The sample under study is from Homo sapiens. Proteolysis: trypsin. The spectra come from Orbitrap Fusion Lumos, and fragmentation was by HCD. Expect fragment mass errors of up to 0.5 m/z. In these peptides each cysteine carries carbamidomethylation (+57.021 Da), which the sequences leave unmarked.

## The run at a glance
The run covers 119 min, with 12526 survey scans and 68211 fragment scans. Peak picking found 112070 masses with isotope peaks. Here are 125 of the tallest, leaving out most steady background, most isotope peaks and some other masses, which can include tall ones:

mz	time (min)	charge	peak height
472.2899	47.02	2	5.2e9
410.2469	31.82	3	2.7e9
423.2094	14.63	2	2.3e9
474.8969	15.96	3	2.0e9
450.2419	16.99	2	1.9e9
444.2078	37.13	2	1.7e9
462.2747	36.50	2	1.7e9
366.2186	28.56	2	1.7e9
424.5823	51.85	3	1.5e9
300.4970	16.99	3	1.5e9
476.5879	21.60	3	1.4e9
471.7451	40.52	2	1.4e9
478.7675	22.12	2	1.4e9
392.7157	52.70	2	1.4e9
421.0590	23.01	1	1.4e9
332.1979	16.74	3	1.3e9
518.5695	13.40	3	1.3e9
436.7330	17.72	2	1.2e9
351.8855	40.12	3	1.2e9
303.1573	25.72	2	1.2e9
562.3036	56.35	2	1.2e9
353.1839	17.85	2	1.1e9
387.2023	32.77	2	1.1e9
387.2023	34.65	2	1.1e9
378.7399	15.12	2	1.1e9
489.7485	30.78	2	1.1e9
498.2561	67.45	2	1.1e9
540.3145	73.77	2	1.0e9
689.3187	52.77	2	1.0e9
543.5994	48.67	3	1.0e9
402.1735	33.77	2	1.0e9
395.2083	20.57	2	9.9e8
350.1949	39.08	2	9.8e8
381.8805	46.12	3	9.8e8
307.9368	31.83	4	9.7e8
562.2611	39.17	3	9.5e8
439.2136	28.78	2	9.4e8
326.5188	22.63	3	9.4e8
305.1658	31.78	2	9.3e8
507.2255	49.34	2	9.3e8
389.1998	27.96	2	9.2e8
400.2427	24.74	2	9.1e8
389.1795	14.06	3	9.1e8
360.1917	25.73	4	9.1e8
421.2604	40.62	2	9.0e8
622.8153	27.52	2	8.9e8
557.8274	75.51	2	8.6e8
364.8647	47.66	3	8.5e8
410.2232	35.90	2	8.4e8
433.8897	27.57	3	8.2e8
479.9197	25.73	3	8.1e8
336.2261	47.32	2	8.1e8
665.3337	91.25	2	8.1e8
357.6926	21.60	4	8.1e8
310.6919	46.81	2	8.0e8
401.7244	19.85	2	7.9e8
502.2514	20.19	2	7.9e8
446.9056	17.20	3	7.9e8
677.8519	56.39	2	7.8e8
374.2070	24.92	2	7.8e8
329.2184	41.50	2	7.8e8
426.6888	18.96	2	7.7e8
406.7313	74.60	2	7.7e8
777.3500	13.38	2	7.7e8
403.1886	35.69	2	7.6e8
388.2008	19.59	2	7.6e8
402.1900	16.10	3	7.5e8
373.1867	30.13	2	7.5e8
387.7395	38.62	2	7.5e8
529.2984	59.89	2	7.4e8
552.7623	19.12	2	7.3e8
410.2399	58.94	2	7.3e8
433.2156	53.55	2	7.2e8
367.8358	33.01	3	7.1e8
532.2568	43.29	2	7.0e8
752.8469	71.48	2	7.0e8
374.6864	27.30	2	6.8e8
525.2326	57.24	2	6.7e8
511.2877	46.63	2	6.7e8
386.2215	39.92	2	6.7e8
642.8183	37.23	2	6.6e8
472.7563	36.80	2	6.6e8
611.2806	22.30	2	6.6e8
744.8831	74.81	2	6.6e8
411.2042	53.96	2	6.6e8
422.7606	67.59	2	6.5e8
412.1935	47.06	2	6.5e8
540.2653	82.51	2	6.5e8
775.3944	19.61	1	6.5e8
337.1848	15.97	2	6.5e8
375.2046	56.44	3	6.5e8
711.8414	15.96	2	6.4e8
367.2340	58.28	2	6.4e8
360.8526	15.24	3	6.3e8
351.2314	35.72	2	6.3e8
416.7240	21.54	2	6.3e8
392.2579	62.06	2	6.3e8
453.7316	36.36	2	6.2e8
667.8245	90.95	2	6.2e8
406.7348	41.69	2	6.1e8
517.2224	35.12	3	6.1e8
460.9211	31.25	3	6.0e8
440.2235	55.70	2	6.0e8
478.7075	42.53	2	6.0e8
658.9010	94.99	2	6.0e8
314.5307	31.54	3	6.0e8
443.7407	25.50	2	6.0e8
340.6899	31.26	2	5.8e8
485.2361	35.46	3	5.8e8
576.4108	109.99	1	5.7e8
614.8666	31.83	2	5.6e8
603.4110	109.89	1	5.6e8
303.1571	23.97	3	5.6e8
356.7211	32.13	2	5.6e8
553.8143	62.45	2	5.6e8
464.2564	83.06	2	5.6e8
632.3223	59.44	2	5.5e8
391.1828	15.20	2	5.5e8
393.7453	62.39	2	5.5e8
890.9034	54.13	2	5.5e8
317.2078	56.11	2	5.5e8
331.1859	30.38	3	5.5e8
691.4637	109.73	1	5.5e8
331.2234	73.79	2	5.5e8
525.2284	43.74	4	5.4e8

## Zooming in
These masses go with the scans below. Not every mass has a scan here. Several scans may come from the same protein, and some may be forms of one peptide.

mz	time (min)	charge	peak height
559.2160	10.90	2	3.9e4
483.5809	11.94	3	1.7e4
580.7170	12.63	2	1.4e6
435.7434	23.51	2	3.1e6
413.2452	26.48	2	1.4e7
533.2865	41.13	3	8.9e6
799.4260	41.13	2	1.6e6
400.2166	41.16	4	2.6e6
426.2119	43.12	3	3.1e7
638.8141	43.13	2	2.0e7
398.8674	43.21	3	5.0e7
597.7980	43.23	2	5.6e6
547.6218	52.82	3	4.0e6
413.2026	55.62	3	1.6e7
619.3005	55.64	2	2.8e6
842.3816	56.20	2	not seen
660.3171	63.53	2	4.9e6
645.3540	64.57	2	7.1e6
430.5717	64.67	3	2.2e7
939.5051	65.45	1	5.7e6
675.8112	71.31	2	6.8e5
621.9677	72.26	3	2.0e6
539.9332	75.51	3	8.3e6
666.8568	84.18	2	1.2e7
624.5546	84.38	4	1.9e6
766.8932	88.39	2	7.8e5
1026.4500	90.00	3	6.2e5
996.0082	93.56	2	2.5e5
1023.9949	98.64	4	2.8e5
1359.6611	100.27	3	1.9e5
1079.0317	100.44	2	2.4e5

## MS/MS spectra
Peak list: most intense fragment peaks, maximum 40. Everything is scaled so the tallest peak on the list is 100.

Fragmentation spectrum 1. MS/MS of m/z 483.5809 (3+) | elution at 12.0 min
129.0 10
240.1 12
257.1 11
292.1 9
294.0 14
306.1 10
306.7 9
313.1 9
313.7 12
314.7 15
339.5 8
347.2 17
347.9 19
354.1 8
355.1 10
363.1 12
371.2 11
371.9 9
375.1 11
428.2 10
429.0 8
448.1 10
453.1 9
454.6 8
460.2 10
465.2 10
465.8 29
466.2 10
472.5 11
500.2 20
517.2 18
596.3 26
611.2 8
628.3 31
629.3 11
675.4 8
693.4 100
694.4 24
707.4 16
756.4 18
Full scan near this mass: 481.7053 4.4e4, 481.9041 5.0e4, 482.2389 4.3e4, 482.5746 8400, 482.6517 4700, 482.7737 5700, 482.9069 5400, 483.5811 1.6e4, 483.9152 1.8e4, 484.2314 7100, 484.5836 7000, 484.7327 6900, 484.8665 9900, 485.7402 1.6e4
Ions assigned:
371.2  y3
596.3  y5
693.4  y6
347.2  y6²⁺
257.1  b3
500.2  b5
628.3  b6
314.7  b6²⁺
756.4  b7
675.4  y6-H2O
240.1  b3-NH3
355.1  b4-NH3
129.0  y1-H2O or b3²⁺
629.3  b6 isotope
694.4  y6 isotope
Candidate peptides:
- KGADQQQPPQHSK: 99%

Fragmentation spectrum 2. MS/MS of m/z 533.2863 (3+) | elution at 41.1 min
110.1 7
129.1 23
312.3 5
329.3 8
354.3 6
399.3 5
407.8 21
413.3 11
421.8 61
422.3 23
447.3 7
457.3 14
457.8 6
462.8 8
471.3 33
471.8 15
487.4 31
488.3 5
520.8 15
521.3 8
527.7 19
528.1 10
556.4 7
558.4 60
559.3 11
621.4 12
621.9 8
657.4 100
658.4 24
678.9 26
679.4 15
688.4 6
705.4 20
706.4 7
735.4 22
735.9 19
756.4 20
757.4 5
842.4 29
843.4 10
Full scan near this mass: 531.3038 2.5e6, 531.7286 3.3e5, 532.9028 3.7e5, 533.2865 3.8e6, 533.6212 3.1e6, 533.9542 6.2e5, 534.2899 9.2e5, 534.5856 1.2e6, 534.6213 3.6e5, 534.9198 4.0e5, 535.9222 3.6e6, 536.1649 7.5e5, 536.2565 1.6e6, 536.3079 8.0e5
Ions assigned:
487.4  y5
558.4  y6
657.4  y7
756.4  y8
447.3  y9²⁺
621.4  y12²⁺
678.9  y13²⁺
735.4  y14²⁺
705.4  b6
842.4  b7
421.8  b7²⁺
471.3  b8²⁺
520.8  b9²⁺
556.4  b10²⁺
312.3  y3-NH3
688.4  b6-NH3
110.1  imm(H)
488.3  y5 isotope
658.4  y7 isotope
706.4  b6 isotope
757.4  y8 isotope
843.4  b7 isotope
Candidate peptides:
- KLDYGQHVVAGTPGR: 99%

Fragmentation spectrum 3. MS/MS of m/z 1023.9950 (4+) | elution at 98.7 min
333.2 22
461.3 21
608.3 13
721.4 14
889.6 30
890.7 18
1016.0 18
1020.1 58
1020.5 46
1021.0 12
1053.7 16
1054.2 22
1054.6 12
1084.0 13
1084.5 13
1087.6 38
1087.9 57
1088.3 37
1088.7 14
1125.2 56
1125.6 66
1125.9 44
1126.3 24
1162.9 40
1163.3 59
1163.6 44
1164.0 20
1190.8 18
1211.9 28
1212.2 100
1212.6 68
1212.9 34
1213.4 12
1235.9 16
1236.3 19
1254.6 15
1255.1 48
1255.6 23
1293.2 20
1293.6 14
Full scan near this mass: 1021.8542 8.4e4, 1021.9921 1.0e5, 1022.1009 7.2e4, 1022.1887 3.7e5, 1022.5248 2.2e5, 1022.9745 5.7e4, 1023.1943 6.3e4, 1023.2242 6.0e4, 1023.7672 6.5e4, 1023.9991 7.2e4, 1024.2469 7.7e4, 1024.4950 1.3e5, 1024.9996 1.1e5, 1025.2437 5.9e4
Ions assigned:
889.6  y7
1084.0  y18²⁺
1053.7  y27³⁺
1087.6  y28³⁺
1125.2  y29³⁺
1162.9  y30³⁺
1211.9  y31³⁺
333.2  b3
461.3  b5
608.3  b6
721.4  b7
890.7  y7 isotope
Candidate peptides:
- CGDGAFLLTTTPRPVIVEPMEQFDDEDGLPEKLM[Oxidation]QK: 65%
- CGDGAFLLTTTPRPVIVEPM[Oxidation]EQFDDEDGLPEKLMQK: 25%

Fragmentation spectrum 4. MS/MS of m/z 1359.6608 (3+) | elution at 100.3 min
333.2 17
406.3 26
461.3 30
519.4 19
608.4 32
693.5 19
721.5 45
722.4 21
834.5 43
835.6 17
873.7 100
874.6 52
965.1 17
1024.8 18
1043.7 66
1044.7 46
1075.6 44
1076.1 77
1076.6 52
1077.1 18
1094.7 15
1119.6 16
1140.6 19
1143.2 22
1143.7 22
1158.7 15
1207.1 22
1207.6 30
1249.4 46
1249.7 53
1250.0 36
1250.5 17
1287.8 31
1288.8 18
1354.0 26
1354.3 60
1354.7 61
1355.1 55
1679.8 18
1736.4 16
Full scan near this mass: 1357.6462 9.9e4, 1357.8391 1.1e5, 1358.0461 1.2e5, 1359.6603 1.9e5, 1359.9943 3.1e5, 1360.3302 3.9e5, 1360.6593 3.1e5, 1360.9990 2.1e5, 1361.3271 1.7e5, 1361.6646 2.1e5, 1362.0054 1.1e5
Ions assigned:
406.3  y3
519.4  y4
873.7  y7
1043.7  y9
1158.7  y10
1287.8  y11
1075.6  y18²⁺
1249.4  y33³⁺
333.2  b3
461.3  b5
608.4  b6
721.5  b7
834.5  b8
1143.2  b21²⁺
1119.6  b11-H2O
693.5  a7
1354.0  precursor-H2O³⁺
722.4  b7 isotope
835.6  b8 isotope
874.6  y7 isotope
1044.7  y9 isotope
1288.8  y11 isotope
Candidate peptides:
- CGDGAFLLTTTPRPVIVEPMEQFDDEDGLPEKLMQK: 90%

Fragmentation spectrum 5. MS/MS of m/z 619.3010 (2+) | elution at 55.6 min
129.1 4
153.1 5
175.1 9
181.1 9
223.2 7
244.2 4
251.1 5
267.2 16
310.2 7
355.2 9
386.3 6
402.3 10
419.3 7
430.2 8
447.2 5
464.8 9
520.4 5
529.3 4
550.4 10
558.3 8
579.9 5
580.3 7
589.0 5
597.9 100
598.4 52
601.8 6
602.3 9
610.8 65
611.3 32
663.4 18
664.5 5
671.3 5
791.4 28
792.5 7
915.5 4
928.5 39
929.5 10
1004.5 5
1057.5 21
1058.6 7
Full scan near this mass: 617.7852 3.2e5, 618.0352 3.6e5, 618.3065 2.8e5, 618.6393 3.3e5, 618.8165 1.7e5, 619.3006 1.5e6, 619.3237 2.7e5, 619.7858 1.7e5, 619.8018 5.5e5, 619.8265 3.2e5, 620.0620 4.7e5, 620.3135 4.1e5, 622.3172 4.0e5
Ions assigned:
175.1  y1
550.4  y4
663.4  y5
791.4  y6
928.5  y7
464.8  y7²⁺
1057.5  y8
529.3  y8²⁺
181.1  b1
310.2  b2
447.2  b3
402.3  y3-NH3
520.4  y8-H2O²⁺
558.3  b4-NH3
671.3  b5-NH3
915.5  b7-NH3
153.1  a1
664.5  y5 isotope
792.5  y6 isotope
929.5  y7 isotope
1058.6  y8 isotope
Candidate peptides:
- [Carbamyl]-HEHQLMLMR: 80%

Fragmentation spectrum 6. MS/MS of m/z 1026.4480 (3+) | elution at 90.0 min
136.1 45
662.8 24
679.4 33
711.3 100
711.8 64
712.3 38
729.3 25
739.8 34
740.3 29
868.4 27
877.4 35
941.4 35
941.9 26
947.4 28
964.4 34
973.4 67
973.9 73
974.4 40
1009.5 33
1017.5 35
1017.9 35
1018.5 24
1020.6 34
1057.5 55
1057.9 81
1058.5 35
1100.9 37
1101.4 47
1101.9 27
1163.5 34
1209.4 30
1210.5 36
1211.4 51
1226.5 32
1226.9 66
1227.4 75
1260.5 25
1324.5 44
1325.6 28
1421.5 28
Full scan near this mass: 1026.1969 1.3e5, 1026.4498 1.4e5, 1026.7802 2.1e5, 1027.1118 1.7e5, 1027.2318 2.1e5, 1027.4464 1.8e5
Ions assigned:
868.4  y7
1227.4  y10
1324.5  y11
662.8  y11²⁺
1421.5  y12
711.3  y12²⁺
739.8  y13²⁺
973.4  y18²⁺
1057.9  y20²⁺
1101.4  y21²⁺
1210.5  y23²⁺
964.4  b10
679.4  b15²⁺
1209.4  y10-H2O
947.4  b10-NH3
877.4  b9 or b19²⁺
1020.6  precursor-H2O³⁺
1325.6  y11 isotope
Candidate peptides:
- GAINMGDAFSPAPAGNQGPPPMMGM[Oxidation]NM[Oxidation]NNR: 70%
- GAINMGDAFSPAPAGNQGPPPMM[Oxidation]GM[Oxidation]NMNNR: 5%

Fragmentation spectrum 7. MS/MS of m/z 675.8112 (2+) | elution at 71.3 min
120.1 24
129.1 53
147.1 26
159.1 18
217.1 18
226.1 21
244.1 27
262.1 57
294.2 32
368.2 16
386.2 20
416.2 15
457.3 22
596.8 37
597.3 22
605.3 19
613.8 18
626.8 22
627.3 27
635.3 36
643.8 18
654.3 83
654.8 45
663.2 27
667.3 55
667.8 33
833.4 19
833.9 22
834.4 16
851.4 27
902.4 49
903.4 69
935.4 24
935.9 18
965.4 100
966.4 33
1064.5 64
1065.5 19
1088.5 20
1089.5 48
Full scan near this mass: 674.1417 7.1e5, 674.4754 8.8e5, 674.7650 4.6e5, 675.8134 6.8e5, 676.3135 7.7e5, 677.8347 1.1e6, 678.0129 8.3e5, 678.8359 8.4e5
Ions assigned:
147.1  y1
294.2  y2
457.3  y3
851.4  y6
965.4  y7
1064.5  y8
596.8  y9²⁺
159.1  b1
386.2  b3
129.1  y1-H2O
833.4  y6-H2O
368.2  b3-H2O
120.1  imm(F)
966.4  y7 isotope
1065.5  y8 isotope
Candidate peptides:
- [Carbamyl]-DKVNCSFYFK: 80%

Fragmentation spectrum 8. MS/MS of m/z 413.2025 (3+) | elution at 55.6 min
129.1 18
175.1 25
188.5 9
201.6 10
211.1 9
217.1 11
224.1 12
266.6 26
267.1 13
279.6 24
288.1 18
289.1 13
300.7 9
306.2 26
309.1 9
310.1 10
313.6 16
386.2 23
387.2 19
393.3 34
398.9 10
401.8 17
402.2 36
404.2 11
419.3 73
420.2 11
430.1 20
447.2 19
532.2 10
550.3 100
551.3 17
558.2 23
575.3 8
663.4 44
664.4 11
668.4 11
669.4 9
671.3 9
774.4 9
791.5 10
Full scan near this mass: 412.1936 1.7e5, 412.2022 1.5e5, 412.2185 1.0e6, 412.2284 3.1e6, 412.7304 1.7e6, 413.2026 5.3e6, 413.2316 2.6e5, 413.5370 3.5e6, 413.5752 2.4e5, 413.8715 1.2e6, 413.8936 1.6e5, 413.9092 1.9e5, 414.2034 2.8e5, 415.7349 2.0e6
Ions assigned:
175.1  y1
306.2  y2
419.3  y3
550.3  y4
663.4  y5
791.5  y6
310.1  b2
447.2  b3
224.1  b3²⁺
575.3  b4
532.2  b8²⁺
774.4  y6-NH3
288.1  b4²⁺ or y2-H2O
420.2  y3 isotope
551.3  y4 isotope
664.4  y5 isotope
Candidate peptides:
- [Carbamyl]-HEHQLMLMR: 85%

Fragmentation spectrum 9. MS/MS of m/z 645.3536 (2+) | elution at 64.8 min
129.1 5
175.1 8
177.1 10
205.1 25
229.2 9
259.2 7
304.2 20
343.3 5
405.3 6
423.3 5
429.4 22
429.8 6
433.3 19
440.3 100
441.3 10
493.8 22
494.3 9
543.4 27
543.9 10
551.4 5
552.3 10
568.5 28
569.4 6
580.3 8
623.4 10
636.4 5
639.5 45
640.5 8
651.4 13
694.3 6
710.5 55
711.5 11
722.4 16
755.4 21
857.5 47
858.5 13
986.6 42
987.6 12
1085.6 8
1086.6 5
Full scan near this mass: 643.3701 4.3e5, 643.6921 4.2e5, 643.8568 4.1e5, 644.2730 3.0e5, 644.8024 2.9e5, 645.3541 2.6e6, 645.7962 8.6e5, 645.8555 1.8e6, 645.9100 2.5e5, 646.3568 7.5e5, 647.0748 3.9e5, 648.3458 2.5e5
Ions assigned:
175.1  y1
343.3  y3
440.3  y4
568.5  y5
639.5  y6
710.5  y7
857.5  y8
429.4  y8²⁺
986.6  y9
493.8  y9²⁺
1085.6  y10
543.4  y10²⁺
205.1  b2
304.2  b3
433.3  b4
580.3  b5
651.4  b6
722.4  b7
229.2  y2-NH3
423.3  y4-NH3
551.4  y5-NH3
177.1  a2
405.3  a4
552.3  a5
623.4  a6
694.3  a7
636.4  precursor-H2O²⁺
441.3  y4 isotope
569.4  y5 isotope
640.5  y6 isotope
711.5  y7 isotope
858.5  y8 isotope
987.6  y9 isotope
1086.6  y10 isotope
Candidate peptides:
- GFVEFAAKPPAR: 99%

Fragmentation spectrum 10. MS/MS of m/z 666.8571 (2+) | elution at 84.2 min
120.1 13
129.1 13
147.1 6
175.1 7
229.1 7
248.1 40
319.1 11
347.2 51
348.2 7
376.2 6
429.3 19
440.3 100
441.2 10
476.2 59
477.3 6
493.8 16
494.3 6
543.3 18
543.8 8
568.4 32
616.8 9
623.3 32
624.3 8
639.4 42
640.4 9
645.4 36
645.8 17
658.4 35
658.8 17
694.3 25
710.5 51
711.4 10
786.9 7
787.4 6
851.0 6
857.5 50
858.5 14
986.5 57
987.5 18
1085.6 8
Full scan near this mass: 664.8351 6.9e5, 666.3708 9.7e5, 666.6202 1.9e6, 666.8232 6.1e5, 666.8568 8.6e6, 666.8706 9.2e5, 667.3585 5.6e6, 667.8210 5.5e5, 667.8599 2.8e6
Relative to scan 9, the neutral mass is about 43.01 Da heavier. The peaks in common include that scan's y6, y7, y8, y8²⁺, y9, y9²⁺, y10 and y10²⁺. Moved by the same mass: scan 9's b2 to 248.1, b3 to 347.2, b4 to 476.2, b5 to 623.3, b6 to 694.3.
Ions assigned:
175.1  y1
440.3  y4
568.4  y5
639.4  y6
710.5  y7
857.5  y8
429.3  y8²⁺
986.5  y9
493.8  y9²⁺
1085.6  y10
543.3  y10²⁺
616.8  y11²⁺
248.1  b2
347.2  b3
476.2  b4
623.3  b5
694.3  b6
229.1  y2-NH3
319.1  a3
658.8  precursor-NH3²⁺
120.1  imm(F)
441.2  y4 isotope
477.3  b4 isotope
624.3  b5 isotope
640.4  y6 isotope
711.4  y7 isotope
858.5  y8 isotope
987.5  y9 isotope
Candidate peptides:
- [Carbamyl]-GFVEFAAKPPAR: 90%

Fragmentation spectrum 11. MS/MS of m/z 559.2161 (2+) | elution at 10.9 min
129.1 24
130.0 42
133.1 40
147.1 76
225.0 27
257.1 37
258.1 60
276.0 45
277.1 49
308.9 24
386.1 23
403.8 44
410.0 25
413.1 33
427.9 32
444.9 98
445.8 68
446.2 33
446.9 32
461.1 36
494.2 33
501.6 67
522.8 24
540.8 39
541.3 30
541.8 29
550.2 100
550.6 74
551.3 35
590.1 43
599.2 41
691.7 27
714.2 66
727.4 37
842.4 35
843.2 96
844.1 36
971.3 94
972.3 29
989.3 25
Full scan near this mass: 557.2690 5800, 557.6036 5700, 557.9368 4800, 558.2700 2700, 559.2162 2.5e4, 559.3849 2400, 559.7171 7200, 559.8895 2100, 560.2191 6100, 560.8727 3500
Ions assigned:
147.1  y1
590.1  y5
727.4  y6
842.4  y7
501.6  y8²⁺
276.0  b2
599.2  b5
714.2  b6
843.2  b7
971.3  b8
129.1  y1-H2O
257.1  y2-H2O
258.1  b2-H2O
550.2  precursor-H2O²⁺
844.1  b7 isotope
972.3  b8 isotope
Candidate peptides:
- DCDHADEQK: 99%

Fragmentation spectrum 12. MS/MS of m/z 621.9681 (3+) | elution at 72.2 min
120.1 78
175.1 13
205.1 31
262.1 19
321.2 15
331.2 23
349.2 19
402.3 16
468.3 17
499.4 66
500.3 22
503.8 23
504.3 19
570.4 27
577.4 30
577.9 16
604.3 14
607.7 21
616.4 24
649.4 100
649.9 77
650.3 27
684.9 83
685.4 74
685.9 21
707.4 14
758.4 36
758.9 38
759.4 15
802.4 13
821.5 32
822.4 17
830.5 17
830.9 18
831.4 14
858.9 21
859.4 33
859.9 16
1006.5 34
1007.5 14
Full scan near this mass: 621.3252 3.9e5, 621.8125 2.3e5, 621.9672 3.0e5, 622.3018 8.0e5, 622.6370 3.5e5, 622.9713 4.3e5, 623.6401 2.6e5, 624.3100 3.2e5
Ions assigned: none
Candidate peptides: no confident match

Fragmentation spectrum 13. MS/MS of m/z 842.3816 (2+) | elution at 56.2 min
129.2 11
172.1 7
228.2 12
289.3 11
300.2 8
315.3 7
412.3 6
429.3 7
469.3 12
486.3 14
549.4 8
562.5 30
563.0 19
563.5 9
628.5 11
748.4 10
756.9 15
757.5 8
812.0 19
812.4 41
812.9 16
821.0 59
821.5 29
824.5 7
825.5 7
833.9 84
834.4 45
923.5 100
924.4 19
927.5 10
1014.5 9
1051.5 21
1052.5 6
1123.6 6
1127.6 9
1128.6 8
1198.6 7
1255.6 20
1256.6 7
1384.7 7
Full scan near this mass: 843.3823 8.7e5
Ions assigned:
289.3  y2
549.4  y4
923.5  y7
1051.5  y8
1198.6  y9
1255.6  y10
628.5  y10²⁺
1384.7  y11
756.9  y12²⁺
172.1  b1
300.2  b2
429.3  b3
486.3  b4
412.3  b3-NH3
469.3  b4-NH3
924.4  y7 isotope
1052.5  y8 isotope
1256.6  y10 isotope
Candidate peptides:
- [Carbamyl]-QQEGFKPNYMENR: 90%

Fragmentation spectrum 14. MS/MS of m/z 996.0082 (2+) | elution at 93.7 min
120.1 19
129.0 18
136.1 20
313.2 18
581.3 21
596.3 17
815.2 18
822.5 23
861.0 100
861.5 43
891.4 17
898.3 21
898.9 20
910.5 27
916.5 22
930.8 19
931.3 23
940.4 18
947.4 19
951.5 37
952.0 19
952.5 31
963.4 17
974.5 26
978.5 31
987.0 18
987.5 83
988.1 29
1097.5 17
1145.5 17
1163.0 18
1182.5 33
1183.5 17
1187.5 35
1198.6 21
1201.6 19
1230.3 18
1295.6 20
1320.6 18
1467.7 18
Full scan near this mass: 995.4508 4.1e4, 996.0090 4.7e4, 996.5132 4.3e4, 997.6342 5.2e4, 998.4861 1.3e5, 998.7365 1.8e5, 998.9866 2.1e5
Ions assigned:
581.3  y5
940.4  y8
1182.5  y10
1467.7  y13
861.0  y16²⁺
910.5  y17²⁺ or a9
1295.6  y11 or b12
987.5  precursor-H2O²⁺
120.1  imm(F)
1183.5  y10 isotope
Candidate peptides:
- K[Carbamyl]VPGVTAIELDEDTGTFR: 25%
- [Carbamyl]-KVPGVTAIELDEDTGTFR: 5%

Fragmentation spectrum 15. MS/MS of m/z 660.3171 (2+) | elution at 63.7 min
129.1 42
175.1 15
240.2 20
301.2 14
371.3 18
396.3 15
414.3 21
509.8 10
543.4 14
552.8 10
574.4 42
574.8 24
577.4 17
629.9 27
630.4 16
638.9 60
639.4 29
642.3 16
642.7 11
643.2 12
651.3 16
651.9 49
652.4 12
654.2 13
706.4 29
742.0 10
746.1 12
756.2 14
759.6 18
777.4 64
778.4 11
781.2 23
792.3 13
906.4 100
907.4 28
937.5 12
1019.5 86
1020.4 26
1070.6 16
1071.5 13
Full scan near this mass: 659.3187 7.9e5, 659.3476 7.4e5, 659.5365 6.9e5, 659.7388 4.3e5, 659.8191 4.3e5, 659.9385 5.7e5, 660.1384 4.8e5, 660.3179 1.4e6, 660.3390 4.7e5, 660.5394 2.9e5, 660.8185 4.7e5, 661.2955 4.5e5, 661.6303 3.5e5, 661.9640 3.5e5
Ions assigned:
175.1  y1
577.4  y5
706.4  y6
777.4  y7
906.4  y8
1019.5  y9
574.4  y10²⁺
301.2  b2
414.3  b3
543.4  b4
396.3  b3-H2O
651.3  precursor-H2O²⁺
778.4  y7 isotope
907.4  y8 isotope
1020.4  y9 isotope
Candidate peptides:
- [Carbamyl]-EKLEAEMEAAR: 70%

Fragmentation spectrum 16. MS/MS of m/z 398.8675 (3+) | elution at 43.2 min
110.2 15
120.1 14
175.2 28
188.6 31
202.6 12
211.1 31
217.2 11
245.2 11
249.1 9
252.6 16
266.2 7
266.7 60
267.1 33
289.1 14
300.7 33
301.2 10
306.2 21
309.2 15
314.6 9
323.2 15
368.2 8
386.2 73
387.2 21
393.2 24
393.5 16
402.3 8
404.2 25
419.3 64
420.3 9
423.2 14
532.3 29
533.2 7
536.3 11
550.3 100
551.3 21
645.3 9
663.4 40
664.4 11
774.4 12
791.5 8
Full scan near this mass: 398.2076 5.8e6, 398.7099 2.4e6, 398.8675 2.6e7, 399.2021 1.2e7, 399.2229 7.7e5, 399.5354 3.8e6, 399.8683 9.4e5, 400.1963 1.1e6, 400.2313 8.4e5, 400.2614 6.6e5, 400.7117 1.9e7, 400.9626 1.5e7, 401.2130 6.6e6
Compared with scan 8, this peptide measures about 43.00 Da lighter. Recurring here: that scan's y1, y2, y3, y4, y5 and y6. Moved by the same mass, divided by the ion's charge: scan 8's b2 to 267.1, b3 to 404.2, b3²⁺ to 202.6, b4 to 532.3.
Ions assigned:
175.2  y1
306.2  y2
419.3  y3
550.3  y4
663.4  y5
791.5  y6
267.1  b2
404.2  b3
202.6  b3²⁺
532.3  b4
266.7  b4²⁺
645.3  b5
323.2  b5²⁺
289.1  y2-NH3
402.3  y3-NH3
774.4  y6-NH3
249.1  b2-H2O
386.2  b3-H2O
314.6  b5-NH3²⁺ or b5-H2O²⁺
393.2  precursor-H2O³⁺
110.2  imm(H)
387.2  b3-H2O isotope
420.3  y3 isotope
551.3  y4 isotope
664.4  y5 isotope
Candidate peptides:
- HEHQLMLMR: 99%

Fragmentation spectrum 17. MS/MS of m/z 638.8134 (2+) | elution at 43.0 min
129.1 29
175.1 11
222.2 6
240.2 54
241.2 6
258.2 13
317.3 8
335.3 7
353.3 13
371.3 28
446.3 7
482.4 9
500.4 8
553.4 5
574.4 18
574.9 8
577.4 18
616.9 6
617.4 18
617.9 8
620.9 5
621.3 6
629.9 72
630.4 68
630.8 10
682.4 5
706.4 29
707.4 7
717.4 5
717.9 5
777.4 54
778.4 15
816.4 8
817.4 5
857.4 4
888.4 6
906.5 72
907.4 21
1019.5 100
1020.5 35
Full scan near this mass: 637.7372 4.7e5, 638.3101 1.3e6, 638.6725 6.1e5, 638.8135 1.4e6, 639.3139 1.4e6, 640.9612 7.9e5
Ions assigned:
175.1  y1
317.3  y3
446.3  y4
577.4  y5
706.4  y6
777.4  y7
906.5  y8
1019.5  y9
574.4  y10²⁺
258.2  b2
371.3  b3
500.4  b4
888.4  y8-H2O
240.2  b2-H2O
353.3  b3-H2O
482.4  b4-H2O
553.4  b5-H2O
682.4  b6-H2O
629.9  precursor-H2O²⁺
707.4  y6 isotope
778.4  y7 isotope
907.4  y8 isotope
1020.5  y9 isotope
Candidate peptides:
- EKLEAEMEAAR: 99%

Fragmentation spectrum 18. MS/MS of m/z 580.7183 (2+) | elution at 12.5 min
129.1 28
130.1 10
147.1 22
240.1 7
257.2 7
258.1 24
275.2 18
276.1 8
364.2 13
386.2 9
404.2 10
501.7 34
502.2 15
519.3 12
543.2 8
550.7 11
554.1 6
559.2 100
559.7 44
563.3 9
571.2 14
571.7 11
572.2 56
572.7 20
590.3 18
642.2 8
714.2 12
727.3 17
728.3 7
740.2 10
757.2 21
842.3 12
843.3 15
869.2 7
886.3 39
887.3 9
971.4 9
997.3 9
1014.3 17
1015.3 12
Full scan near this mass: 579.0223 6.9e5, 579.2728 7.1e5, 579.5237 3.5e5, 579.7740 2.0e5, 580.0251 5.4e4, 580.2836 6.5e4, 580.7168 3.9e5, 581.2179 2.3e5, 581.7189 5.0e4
Relative to scan 11, this peptide measures about 43.00 Da heavier. Shared peaks include scan 11's y1, y5, y6, y7 and y8²⁺. Shifted by that mass: scan 11's b5 to 642.2, b6 to 757.2, b7 to 886.3, b8 to 1014.3.
Ions assigned:
147.1  y1
275.2  y2
404.2  y3
519.3  y4
590.3  y5
727.3  y6
364.2  y6²⁺
842.3  y7
501.7  y8²⁺
571.2  b4
642.2  b5
757.2  b6
886.3  b7
1014.3  b8
129.1  y1-H2O
257.2  y2-H2O
258.1  y2-NH3
386.2  y3-H2O
554.1  b4-NH3
869.2  b7-NH3
997.3  b8-NH3
543.2  a4
571.7  precursor-H2O²⁺
728.3  y6 isotope
887.3  b7 isotope
1015.3  b8 isotope
Candidate peptides:
- [Carbamyl]-DCDHADEQK: 85%

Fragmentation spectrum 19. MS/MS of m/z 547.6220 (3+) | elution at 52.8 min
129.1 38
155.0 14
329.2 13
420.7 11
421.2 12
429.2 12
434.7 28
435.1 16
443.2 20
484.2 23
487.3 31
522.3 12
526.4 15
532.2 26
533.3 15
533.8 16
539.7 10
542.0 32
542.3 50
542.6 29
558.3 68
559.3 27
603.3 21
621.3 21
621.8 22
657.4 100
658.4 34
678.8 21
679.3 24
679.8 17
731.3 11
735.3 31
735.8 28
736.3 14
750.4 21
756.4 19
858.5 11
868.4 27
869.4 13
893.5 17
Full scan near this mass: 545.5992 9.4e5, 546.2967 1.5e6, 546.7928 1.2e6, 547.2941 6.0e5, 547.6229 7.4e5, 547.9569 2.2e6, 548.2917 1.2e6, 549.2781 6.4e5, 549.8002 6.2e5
Compared with scan 2, the neutral mass is about 43.01 Da heavier. The peaks in common include scan 2's y5, y6, y7, y8, y12²⁺, y13²⁺ and y14²⁺. Shifted by that mass, divided by the ion's charge: that scan's b7²⁺ to 443.2, b9²⁺ to 542.3.
Ions assigned:
329.2  y3
487.3  y5
558.3  y6
657.4  y7
756.4  y8
893.5  y9
539.7  y11²⁺
621.8  y12²⁺
679.3  y13²⁺
735.3  y14²⁺
443.2  b7²⁺
542.3  b9²⁺
603.3  b5-NH3
731.3  b6-NH3
868.4  b7-NH3
542.0  precursor-H2O³⁺
559.3  y6 isotope
658.4  y7 isotope
869.4  b7-NH3 isotope
Candidate peptides:
- [Carbamyl]-KLDYGQHVVAGTPGR: 50%
- K[Carbamyl]LDYGQHVVAGTPGR: 10%

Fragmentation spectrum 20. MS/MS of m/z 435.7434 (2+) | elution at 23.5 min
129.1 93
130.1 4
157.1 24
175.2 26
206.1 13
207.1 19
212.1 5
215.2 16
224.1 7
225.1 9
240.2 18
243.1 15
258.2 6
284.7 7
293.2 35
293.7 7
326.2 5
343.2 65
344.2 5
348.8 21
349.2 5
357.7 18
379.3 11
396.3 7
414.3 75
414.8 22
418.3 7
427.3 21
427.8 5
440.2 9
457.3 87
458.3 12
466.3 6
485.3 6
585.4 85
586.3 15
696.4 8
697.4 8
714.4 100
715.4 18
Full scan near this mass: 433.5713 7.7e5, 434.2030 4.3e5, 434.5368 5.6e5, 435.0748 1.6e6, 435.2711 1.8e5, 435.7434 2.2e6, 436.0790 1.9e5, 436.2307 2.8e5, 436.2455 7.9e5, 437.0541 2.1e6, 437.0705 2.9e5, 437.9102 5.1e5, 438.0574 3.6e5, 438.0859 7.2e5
Ions assigned:
175.2  y1
343.2  y3
457.3  y4
585.4  y5
293.2  y5²⁺
714.4  y6
357.7  y6²⁺
157.1  b1
414.3  b3
326.2  y3-NH3
440.2  y4-NH3
396.3  b3-H2O
129.1  a1
258.2  a2
348.8  b6²⁺ or y6-H2O²⁺
458.3  y4 isotope
586.3  y5 isotope
715.4  y6 isotope
Candidate peptides:
- [Carbamyl]-IEKNPAR: 90%

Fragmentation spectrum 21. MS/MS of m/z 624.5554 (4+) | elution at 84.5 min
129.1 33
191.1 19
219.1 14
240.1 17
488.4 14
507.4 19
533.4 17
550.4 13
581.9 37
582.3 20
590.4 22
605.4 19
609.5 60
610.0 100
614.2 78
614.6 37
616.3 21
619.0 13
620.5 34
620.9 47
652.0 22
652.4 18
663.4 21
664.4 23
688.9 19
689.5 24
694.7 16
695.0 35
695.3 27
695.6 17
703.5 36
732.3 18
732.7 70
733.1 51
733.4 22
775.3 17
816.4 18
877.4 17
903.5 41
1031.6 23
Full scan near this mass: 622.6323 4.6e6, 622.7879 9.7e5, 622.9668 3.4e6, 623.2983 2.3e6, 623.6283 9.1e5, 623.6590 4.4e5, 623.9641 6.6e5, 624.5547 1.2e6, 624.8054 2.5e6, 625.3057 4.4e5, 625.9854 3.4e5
Ions assigned: none
Candidate peptides: none found

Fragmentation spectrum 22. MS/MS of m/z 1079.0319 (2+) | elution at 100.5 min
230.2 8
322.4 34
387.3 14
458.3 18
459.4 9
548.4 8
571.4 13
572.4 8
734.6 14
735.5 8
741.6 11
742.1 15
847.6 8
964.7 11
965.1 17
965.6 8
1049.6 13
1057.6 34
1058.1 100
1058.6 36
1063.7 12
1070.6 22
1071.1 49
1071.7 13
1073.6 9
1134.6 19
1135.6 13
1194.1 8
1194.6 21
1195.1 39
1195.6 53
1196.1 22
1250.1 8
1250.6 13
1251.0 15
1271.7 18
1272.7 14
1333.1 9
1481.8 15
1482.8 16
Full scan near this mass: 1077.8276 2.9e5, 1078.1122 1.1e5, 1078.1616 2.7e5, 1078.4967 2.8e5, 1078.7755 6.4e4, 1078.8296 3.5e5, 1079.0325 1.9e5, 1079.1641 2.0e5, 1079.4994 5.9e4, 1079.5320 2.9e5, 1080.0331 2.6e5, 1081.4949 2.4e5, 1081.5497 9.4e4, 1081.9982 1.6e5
Ions assigned:
322.4  y2
734.6  y6
1063.7  y9
1134.6  y10
1271.7  y11
1481.8  y13
741.6  y13²⁺
964.7  y17²⁺
230.2  b1
548.4  b4
735.5  y6 isotope
1135.6  y10 isotope
1272.7  y11 isotope
1482.8  y13 isotope
Candidate peptides:
- [Carbamyl]-WFNGQPIHAELSPVTDFR: 40%

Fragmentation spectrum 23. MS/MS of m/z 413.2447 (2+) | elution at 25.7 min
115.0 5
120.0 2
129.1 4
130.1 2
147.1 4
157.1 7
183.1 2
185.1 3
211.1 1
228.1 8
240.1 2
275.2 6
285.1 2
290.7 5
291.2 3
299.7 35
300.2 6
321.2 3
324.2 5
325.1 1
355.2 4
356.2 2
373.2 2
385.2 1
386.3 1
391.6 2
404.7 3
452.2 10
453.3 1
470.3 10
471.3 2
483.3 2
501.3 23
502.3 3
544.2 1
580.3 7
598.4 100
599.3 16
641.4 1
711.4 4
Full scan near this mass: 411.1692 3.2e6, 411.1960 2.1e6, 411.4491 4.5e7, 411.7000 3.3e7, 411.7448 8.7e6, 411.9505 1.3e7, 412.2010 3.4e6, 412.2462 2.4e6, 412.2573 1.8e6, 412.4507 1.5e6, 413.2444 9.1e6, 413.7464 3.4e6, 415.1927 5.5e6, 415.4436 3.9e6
Ions assigned:
147.1  y1
275.2  y2
501.3  y4
598.4  y5
299.7  y5²⁺
228.1  b2
129.1  y1-H2O
483.3  y4-H2O
580.3  y5-H2O
502.3  y4 isotope
599.3  y5 isotope
Candidate peptides:
- KVPPEQK: 99%

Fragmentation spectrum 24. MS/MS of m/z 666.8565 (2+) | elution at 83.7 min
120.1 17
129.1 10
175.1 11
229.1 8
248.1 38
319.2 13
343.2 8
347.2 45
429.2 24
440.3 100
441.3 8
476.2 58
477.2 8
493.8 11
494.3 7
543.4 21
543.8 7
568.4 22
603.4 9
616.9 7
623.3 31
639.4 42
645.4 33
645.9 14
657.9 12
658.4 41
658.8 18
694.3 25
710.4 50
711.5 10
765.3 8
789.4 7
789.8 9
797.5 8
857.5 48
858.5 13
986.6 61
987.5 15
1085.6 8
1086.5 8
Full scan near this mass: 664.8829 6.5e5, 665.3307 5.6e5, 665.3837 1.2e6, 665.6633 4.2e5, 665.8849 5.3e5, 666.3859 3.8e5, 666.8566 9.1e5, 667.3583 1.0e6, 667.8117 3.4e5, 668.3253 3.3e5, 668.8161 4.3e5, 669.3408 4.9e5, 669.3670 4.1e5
Same precursor as scan 10. The peaks in common include that scan's y7, y8, y8²⁺, y9, y9²⁺, y10, y10²⁺ and y11²⁺.
Ions assigned:
175.1  y1
343.2  y3
440.3  y4
568.4  y5
639.4  y6
710.4  y7
857.5  y8
429.2  y8²⁺
986.6  y9
493.8  y9²⁺
1085.6  y10
543.4  y10²⁺
616.9  y11²⁺
248.1  b2
347.2  b3
476.2  b4
623.3  b5
694.3  b6
765.3  b7
229.1  y2-NH3
319.2  a3
658.4  precursor-H2O²⁺
120.1  imm(F)
441.3  y4 isotope
477.2  b4 isotope
711.5  y7 isotope
858.5  y8 isotope
987.5  y9 isotope
Candidate peptides:
- [Carbamyl]-GFVEFAAKPPAR: 90%

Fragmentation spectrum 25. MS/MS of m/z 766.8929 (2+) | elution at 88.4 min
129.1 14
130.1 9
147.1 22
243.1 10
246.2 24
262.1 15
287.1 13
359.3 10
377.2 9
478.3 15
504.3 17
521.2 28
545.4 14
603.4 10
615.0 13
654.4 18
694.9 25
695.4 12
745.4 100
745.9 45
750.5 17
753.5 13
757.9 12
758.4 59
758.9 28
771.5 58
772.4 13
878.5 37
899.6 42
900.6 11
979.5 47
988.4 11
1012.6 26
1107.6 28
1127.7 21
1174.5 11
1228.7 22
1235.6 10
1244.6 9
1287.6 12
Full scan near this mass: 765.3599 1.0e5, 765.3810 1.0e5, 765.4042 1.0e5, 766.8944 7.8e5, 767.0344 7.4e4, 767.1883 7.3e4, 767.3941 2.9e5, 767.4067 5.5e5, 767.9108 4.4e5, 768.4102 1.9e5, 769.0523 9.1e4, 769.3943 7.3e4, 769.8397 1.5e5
Ions assigned:
147.1  y1
246.2  y2
359.3  y3
545.4  y4
771.5  y6
899.6  y7
1012.6  y8
1127.7  y9
1228.7  y10
615.0  y10²⁺
694.9  y11²⁺
521.2  b4
988.4  b8
1174.5  b9
1287.6  b10
129.1  y1-H2O
753.5  y6-H2O
287.1  b2-H2O
757.9  precursor-H2O²⁺
772.4  y6 isotope
900.6  y7 isotope
Candidate peptides:
- [Carbamyl]-TCTDIKPEWLVK: 85%

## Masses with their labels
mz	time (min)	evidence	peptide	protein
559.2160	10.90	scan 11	DCDHADEQK	CNBP
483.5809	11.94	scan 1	KGADQQQPPQHSK	RC3H1
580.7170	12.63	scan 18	[Carbamyl]-DCDHADEQK	CNBP
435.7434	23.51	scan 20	[Carbamyl]-IEKNPAR	PSPC1
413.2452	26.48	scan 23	KVPPEQK	RBM28
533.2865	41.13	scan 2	KLDYGQHVVAGTPGR	EIF4A3
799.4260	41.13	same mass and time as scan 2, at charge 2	KLDYGQHVVAGTPGR	EIF4A3
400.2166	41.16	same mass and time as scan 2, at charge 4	KLDYGQHVVAGTPGR	EIF4A3
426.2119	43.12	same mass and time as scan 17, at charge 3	EKLEAEMEAAR	PSPC1
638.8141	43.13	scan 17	EKLEAEMEAAR	PSPC1
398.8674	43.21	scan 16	HEHQLMLMR	PSPC1
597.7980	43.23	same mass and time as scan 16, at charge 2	HEHQLMLMR	PSPC1
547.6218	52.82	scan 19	[Carbamyl]-KLDYGQHVVAGTPGR (uncertain)	EIF4A3, if the peptide is right
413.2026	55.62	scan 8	[Carbamyl]-HEHQLMLMR	PSPC1
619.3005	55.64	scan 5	[Carbamyl]-HEHQLMLMR (uncertain)	PSPC1, if the peptide is right
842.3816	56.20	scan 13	[Carbamyl]-QQEGFKPNYMENR	PSPC1
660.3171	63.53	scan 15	[Carbamyl]-EKLEAEMEAAR (uncertain)	PSPC1, if the peptide is right
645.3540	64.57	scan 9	GFVEFAAKPPAR	PSPC1
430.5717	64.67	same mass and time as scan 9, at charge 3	GFVEFAAKPPAR	PSPC1
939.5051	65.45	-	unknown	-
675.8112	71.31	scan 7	[Carbamyl]-DKVNCSFYFK (uncertain)	U2AF1 (or a close relative), if the peptide is right
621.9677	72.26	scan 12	unknown	-
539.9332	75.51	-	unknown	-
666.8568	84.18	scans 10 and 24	[Carbamyl]-GFVEFAAKPPAR	PSPC1
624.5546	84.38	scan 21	unknown	-
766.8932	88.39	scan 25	[Carbamyl]-TCTDIKPEWLVK	DHX15
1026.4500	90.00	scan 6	GAINMGDAFSPAPAGNQGPPPMMGM[Oxidation]NM[Oxidation]NNR (uncertain)	PSPC1, if the peptide is right
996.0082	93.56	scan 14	K[Carbamyl]VPGVTAIELDEDTGTFR (only a guess)	FXR1, if the peptide is right
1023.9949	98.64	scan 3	CGDGAFLLTTTPRPVIVEPMEQFDDEDGLPEKLM[Oxidation]QK (site uncertain)	PSPC1
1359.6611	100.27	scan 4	CGDGAFLLTTTPRPVIVEPMEQFDDEDGLPEKLMQK	PSPC1
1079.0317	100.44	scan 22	[Carbamyl]-WFNGQPIHAELSPVTDFR (only a guess)	U2AF1, if the peptide is right

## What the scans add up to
- Scans 3, 4, 8, 9, 10, 13, 16, 17, 20 and 24: 6 peptides of Paraspeckle component 1 (PSPC1, Q8WXF1). These scans cover residues 12-18, 199-210, 216-251, 302-321 and 375-387 of its 523 residues. Scans 5, 6 and 15 may belong here too.